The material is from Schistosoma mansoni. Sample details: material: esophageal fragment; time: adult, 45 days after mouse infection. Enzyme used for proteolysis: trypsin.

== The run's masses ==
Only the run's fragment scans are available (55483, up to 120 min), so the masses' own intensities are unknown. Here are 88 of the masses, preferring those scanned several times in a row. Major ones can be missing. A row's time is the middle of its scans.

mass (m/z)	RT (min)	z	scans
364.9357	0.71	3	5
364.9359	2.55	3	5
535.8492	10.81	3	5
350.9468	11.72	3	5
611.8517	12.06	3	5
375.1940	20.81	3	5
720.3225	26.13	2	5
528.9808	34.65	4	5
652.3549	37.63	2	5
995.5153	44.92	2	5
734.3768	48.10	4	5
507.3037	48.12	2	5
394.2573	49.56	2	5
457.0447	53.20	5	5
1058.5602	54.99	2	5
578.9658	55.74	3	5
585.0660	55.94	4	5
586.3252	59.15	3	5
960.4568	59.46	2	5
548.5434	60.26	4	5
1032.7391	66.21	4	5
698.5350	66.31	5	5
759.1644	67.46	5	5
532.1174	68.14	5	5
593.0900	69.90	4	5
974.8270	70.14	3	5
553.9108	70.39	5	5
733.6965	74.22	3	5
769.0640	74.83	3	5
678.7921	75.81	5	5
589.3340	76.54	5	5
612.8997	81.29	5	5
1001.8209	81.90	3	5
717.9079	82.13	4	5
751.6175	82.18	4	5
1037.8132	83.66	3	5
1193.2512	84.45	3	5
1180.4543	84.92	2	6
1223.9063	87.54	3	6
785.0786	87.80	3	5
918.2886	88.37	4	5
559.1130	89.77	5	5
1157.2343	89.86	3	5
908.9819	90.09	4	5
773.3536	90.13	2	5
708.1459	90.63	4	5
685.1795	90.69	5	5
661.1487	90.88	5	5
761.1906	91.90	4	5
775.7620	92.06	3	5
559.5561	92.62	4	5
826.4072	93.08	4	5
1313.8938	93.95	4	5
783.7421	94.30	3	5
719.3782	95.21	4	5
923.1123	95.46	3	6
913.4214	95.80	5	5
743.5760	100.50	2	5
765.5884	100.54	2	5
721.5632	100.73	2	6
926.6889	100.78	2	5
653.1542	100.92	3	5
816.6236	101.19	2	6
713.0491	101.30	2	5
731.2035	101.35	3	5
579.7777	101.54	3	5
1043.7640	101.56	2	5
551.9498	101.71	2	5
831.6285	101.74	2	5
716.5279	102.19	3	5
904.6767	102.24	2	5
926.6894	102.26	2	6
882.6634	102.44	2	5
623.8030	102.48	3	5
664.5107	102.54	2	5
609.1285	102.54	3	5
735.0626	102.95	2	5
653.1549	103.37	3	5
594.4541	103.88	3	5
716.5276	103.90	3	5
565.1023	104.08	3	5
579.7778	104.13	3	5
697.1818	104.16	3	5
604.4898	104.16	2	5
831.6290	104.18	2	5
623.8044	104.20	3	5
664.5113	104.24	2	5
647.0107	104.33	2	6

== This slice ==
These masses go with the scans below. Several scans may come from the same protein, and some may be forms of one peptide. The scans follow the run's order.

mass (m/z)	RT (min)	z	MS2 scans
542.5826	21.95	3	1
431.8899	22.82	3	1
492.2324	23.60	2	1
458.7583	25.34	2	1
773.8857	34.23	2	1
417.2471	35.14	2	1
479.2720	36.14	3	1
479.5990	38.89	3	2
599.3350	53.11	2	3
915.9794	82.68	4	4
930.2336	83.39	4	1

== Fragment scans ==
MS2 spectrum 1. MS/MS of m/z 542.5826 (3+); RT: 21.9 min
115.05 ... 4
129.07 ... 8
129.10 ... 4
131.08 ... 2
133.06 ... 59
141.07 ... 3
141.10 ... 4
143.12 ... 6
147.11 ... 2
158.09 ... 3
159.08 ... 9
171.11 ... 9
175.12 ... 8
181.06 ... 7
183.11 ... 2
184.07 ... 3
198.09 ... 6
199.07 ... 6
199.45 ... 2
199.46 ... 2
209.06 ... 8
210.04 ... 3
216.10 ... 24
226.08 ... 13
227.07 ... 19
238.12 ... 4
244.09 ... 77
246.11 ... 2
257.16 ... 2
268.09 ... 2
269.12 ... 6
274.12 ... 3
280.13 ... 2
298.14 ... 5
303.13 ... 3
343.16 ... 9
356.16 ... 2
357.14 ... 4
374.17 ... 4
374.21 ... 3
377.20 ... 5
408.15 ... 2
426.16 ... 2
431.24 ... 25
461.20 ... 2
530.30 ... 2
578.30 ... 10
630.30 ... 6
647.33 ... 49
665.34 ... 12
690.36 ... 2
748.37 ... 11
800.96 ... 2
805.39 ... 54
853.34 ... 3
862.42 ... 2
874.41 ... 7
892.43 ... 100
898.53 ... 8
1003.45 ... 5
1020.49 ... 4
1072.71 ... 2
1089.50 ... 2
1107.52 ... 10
Best match: NQLSHDEHKEM[Oxidation]NK, probability 0.50
Peak identities: 147.11 is y1, 131.08 is y2++, 1089.50 is b9, 129.10 is y1-H2O, 226.08 is b2-NH3

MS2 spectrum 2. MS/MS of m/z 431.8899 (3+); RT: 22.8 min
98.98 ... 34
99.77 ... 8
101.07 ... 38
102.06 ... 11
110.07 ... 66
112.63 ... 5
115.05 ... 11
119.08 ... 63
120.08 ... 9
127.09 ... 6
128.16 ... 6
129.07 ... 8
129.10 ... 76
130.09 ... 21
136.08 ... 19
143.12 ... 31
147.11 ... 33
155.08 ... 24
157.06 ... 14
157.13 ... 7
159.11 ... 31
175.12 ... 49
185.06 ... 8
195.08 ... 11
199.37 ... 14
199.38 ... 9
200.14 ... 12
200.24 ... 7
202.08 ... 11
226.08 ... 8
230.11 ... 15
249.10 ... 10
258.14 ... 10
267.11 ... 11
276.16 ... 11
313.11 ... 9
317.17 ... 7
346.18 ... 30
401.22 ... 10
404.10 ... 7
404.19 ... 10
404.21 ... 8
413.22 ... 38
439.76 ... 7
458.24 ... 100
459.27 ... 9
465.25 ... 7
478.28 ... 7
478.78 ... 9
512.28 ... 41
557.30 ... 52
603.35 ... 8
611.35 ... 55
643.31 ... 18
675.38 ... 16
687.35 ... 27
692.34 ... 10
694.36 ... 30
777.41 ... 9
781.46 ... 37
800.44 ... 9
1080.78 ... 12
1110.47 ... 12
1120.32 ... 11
Best match: TQLEQHVGPER, probability 0.99
Peak identities: 175.12 is y1, 401.22 is y3, 458.24 is y4, 557.30 is y5, 694.36 is y6, 230.11 is b2, 101.07 is Q immonium, 102.06 is E immonium, 110.07 is H immonium

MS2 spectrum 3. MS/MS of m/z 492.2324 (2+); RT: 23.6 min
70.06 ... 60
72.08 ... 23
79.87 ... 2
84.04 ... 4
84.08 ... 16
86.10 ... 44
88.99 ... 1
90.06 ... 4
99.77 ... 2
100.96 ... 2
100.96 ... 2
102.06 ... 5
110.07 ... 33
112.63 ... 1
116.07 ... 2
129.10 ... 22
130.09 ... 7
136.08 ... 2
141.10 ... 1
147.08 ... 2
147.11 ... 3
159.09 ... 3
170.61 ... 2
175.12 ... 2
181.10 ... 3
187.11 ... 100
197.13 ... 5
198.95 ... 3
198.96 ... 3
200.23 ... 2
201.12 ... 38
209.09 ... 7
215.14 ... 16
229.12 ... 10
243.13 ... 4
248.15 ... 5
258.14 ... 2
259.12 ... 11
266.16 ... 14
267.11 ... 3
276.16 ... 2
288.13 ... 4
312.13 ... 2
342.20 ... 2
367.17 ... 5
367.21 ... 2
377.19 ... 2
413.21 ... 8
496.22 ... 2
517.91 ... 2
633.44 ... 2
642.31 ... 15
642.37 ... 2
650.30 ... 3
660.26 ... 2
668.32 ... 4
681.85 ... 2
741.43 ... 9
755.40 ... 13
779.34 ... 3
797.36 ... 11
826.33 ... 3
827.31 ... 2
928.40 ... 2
Best match: HKTWDEPA, probability 0.95
Peak identities: 90.06 is y1, 187.11 is y2, 266.16 is b2, 367.21 is b3, 668.32 is b5, 797.36 is b6, 248.15 is b2-H2O, 650.30 is b5-H2O, 779.34 is b6-H2O, 288.13 is internal TW, 70.06 is P immonium, 84.04 is E-H2O immonium, 84.08 is K-NH3 immonium, 102.06 is E immonium, 110.07 is H immonium, 159.09 is W immonium

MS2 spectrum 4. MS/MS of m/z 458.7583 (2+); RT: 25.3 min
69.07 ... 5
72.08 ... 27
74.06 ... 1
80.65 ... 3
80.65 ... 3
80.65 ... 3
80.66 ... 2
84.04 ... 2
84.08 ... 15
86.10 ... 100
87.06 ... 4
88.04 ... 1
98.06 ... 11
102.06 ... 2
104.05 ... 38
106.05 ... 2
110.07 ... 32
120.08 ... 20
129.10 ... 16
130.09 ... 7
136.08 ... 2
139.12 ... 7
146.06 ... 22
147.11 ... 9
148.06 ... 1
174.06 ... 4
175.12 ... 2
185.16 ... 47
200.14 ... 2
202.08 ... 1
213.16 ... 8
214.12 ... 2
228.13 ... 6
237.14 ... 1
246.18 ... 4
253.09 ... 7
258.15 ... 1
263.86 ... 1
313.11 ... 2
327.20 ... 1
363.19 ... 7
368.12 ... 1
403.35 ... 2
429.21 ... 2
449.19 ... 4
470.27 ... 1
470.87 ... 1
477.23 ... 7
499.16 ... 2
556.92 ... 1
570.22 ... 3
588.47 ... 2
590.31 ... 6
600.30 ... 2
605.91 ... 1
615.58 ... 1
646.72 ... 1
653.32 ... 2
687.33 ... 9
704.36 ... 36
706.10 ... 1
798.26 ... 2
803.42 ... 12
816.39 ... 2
Best match: IVNLNSEK, probability 0.99
Peak identities: 147.11 is y1, 363.19 is y3, 477.23 is y4, 590.31 is y5, 704.36 is y6, 803.42 is y7, 213.16 is b2, 327.20 is b3, 129.10 is y1-H2O, 130.09 is y1-NH3, 258.15 is y2-H2O, 687.33 is y6-NH3, 185.16 is a2, 200.14 is internal NL-CO, 202.08 is internal NS, 214.12 is internal VN, 228.13 is internal NL, 429.21 is internal NLNS, 72.08 is V immonium, 84.04 is E-H2O immonium, 84.08 is K-NH3 immonium, 86.10 is L/I immonium, 87.06 is N immonium, 102.06 is E immonium

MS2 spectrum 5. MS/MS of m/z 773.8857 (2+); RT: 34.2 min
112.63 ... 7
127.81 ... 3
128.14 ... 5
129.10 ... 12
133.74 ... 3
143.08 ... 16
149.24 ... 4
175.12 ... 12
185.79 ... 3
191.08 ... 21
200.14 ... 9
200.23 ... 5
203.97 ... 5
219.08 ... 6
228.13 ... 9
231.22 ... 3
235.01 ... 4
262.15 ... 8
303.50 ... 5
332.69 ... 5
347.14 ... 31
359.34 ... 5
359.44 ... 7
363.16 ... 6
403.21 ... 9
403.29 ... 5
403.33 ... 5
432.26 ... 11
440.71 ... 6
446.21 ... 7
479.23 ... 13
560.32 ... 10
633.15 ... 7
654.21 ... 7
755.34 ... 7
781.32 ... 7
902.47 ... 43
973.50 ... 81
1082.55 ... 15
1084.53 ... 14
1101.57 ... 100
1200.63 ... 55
Best match: SMQVQAENVQAVSR, probability 0.99
Peak identities: 175.12 is y1, 262.15 is y2, 432.26 is y4, 560.32 is y5, 902.47 is y8, 973.50 is y9, 1101.57 is y10, 1200.63 is y11, 219.08 is b2, 347.14 is b3, 446.21 is b4, 1084.53 is y10-NH3, 191.08 is a2, 200.14 is internal QV-CO, 228.13 is internal QV

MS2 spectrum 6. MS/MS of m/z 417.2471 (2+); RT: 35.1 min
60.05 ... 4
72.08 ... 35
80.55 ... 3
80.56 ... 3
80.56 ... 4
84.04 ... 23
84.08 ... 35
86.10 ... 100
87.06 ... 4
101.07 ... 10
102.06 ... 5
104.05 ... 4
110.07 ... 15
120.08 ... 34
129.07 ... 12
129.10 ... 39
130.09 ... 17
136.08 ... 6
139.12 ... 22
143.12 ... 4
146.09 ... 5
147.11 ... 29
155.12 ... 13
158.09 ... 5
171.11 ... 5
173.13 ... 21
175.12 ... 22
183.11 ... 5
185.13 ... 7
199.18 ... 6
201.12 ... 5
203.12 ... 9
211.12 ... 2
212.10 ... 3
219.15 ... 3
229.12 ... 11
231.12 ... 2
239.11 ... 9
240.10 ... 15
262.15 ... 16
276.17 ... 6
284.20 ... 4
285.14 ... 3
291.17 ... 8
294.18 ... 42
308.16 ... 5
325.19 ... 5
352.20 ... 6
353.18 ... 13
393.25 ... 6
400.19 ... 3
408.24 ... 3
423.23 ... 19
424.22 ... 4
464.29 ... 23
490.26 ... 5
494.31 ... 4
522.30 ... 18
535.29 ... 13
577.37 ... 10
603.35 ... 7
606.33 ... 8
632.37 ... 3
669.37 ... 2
Best match: QQIAVFK, probability 0.99
Peak identities: 147.11 is y1, 294.18 is y2, 393.25 is y3, 464.29 is y4, 577.37 is y5, 129.10 is y1-H2O, 130.09 is y1-NH3, 276.17 is y2-H2O, 239.11 is b2-H2O, 240.10 is b2-NH3, 352.20 is b3-H2O, 353.18 is b3-NH3, 423.23 is b4-H2O, 424.22 is b4-NH3, 522.30 is b5-H2O, 669.37 is b6-H2O, 101.07 is a1, 408.24 is prec-H2O++, 143.12 is internal AV-CO, 171.11 is internal AV, 185.13 is internal IA, 284.20 is internal IAV, 72.08 is V immonium, 84.04 is Q-NH3 immonium, 84.08 is K-NH3 immonium, 86.10 is L/I immonium, 120.08 is F immonium

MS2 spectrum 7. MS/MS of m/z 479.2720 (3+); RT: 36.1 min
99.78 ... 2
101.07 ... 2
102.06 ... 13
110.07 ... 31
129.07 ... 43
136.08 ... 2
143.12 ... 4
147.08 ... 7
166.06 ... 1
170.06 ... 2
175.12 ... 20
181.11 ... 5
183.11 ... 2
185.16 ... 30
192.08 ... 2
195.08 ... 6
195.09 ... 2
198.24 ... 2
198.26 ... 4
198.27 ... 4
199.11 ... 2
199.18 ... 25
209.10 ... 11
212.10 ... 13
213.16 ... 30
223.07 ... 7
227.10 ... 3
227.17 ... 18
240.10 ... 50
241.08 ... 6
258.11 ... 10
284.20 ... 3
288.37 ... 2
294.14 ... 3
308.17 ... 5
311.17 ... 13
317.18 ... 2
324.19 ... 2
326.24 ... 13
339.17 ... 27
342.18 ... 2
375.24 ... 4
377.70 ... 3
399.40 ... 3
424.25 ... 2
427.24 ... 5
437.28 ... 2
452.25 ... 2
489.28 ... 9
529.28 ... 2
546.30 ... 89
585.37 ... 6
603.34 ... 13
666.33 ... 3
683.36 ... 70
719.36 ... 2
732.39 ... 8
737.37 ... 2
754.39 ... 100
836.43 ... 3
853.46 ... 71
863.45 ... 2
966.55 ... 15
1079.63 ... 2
Best match: EQVLIVAHGNSLR, probability 0.99
Peak identities: 175.12 is y1, 375.24 is y3, 489.28 is y4, 546.30 is y5, 683.36 is y6, 342.18 is y6++, 754.39 is y7, 377.70 is y7++, 853.46 is y8, 427.24 is y8++, 966.55 is y9, 1079.63 is y10, 258.11 is b2, 529.28 is y5-NH3, 666.33 is y6-NH3, 737.37 is y7-NH3, 836.43 is y8-NH3, 240.10 is b2-H2O, 241.08 is b2-NH3, 339.17 is b3-H2O, 452.25 is b4-H2O, 102.06 is a1, 181.11 is internal AH-CO, 185.16 is internal VL-CO, 195.09 is internal HG, 199.18 is internal LI-CO, 209.10 is internal AH, 213.16 is internal VL, 227.17 is internal LI, 284.20 is internal IVA, 308.17 is internal VAH, 326.24 is internal VLI, 101.07 is Q immonium, 110.07 is H immonium

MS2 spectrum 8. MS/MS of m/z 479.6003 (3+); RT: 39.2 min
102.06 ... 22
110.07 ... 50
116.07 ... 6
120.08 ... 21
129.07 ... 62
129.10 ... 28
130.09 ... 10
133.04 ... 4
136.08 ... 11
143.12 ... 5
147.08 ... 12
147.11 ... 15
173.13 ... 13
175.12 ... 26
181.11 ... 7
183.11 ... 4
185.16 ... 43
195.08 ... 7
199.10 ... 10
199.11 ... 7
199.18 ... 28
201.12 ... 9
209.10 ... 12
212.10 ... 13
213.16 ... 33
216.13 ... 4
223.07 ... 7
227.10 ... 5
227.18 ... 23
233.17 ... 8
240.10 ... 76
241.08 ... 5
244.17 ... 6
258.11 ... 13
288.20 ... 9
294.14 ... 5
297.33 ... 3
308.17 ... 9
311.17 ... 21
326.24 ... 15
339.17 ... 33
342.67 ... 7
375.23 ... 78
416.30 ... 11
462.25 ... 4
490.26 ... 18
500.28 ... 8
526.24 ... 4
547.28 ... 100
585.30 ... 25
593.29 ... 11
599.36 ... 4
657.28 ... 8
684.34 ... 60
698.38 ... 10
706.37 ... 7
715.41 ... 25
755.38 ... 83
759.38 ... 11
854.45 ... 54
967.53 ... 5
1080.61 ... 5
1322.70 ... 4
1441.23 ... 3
Relative to scan 7, the neutral mass is about 0.98 Da heavier. Shared peaks include that scan's b2, y1 and y3. Shifted by that mass, divided by the ion's charge: scan 7's y4 to 490.26, y5 to 547.28, y6 to 684.34, y6++ to 342.67, y7 to 755.38.
Best match: EQVLIVAHGN[Deamidated]SLR, probability 0.99
Peak identities: 175.12 is y1, 288.20 is y2, 375.23 is y3, 490.26 is y4, 547.28 is y5, 684.34 is y6, 342.67 is y6++, 755.38 is y7, 854.45 is y8, 967.53 is y9, 1080.61 is y10, 258.11 is b2, 240.10 is b2-H2O, 241.08 is b2-NH3, 339.17 is b3-H2O, 102.06 is a1, 173.13 is internal SL-CO, 181.11 is internal AH-CO, 183.11 is internal SL-H2O, 185.16 is internal VL-CO, 199.18 is internal LI-CO, 201.12 is internal SL, 209.10 is internal AH, 213.16 is internal VL, 227.18 is internal LI, 308.17 is internal VAH, 326.24 is internal VLI, 110.07 is H immonium

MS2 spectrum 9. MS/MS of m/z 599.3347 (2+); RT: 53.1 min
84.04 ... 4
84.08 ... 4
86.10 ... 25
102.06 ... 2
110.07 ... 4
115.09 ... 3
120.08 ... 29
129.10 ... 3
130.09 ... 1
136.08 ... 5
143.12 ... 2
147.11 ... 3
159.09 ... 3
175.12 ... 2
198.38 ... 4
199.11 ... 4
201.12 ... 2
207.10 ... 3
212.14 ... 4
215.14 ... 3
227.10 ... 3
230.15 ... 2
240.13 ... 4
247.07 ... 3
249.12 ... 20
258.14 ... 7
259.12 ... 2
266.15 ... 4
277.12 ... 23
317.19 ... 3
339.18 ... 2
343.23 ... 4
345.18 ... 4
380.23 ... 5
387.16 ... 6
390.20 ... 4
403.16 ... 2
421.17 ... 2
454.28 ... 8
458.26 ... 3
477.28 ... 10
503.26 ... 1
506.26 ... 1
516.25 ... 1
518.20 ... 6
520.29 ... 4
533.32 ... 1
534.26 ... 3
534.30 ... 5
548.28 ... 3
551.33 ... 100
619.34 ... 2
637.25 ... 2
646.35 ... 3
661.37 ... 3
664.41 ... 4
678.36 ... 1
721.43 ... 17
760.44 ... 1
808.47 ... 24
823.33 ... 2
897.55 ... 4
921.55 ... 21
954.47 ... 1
Best match: unknown

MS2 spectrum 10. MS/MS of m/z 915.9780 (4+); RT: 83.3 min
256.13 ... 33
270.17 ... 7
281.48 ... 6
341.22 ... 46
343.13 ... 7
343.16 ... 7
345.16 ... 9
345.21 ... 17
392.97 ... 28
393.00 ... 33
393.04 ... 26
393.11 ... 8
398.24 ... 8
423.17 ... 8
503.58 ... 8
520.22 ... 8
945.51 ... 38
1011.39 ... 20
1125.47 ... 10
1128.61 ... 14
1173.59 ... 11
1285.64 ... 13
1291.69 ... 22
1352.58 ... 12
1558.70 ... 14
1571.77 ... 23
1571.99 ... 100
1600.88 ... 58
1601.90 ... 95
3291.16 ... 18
Best match: YLDNTSDSDIVELNIPTGIPLVYELDANLKPTK, probability 0.60
Peak identities: 345.21 is y3, 1128.61 is y10, 1291.69 is y11, 1600.88 is y14, 1011.39 is b9, 1352.58 is b12, 256.13 is internal PTG, 341.22 is internal LNI, 343.16 is internal LDN

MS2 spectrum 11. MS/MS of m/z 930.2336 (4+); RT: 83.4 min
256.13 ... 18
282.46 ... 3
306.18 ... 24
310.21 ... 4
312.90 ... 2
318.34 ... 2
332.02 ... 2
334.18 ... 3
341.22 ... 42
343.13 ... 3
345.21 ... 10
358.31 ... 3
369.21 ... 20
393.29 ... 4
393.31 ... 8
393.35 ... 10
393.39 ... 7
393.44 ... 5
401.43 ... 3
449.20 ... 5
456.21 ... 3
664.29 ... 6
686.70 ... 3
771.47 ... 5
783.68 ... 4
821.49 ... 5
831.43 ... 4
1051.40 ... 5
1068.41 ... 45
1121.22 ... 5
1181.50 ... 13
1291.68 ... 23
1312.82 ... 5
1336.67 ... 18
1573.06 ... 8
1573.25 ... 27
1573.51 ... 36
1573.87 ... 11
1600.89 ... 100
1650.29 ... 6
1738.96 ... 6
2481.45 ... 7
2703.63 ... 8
Best match: [Carbamidomethyl]-YLDNTSDSDIVELNIPTGIPLVYELDANLKPTK, probability 0.40
Peak identities: 345.21 is y3, 771.47 is y7, 1291.68 is y11, 1600.89 is y14, 334.18 is b2, 449.20 is b3, 664.29 is b5, 1068.41 is b9, 1181.50 is b10, 1051.40 is b9-NH3, 306.18 is a2, 256.13 is internal PTG, 341.22 is internal LNI, 369.21 is internal IPTG

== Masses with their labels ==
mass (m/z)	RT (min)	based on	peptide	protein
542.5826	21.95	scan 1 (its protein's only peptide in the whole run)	NQLSHDEHKEM[Oxidation]NK (uncertain)	Hap4_Hap_bind domain-containing protein (A0A3Q0KMH3), if the peptide is right (rests on one peptide)
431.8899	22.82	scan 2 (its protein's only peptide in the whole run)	TQLEQHVGPER	Eps8-related protein (A0A3Q0KN22) (rests on one peptide)
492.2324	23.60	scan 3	HKTWDEPA	CSP domain-containing protein (G4LYZ0)
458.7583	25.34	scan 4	IVNLNSEK	CSP domain-containing protein (G4LYZ0)
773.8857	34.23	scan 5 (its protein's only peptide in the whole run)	SMQVQAENVQAVSR	Zinc finger protein, putative (G4LXY5) (rests on one peptide)
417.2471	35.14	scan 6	QQIAVFK	SUI1 domain-containing protein (A0A3Q0KI18)
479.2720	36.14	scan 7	EQVLIVAHGNSLR	Smp_096760
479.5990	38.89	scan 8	EQVLIVAHGN[Deamidated]SLR	Smp_096760
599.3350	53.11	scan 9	no label	-
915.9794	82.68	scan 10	YLDNTSDSDIVELNIPTGIPLVYELDANLKPTK (uncertain)	Smp_096760, if the peptide is right
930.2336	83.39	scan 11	[Carbamidomethyl]-YLDNTSDSDIVELNIPTGIPLVYELDANLKPTK (only a guess)	Smp_096760, if the peptide is right

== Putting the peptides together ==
- Scans 3 and 4: 2 peptides of CSP domain-containing protein (G4LYZ0). These scans cover residues 97-112 of its 112 residues.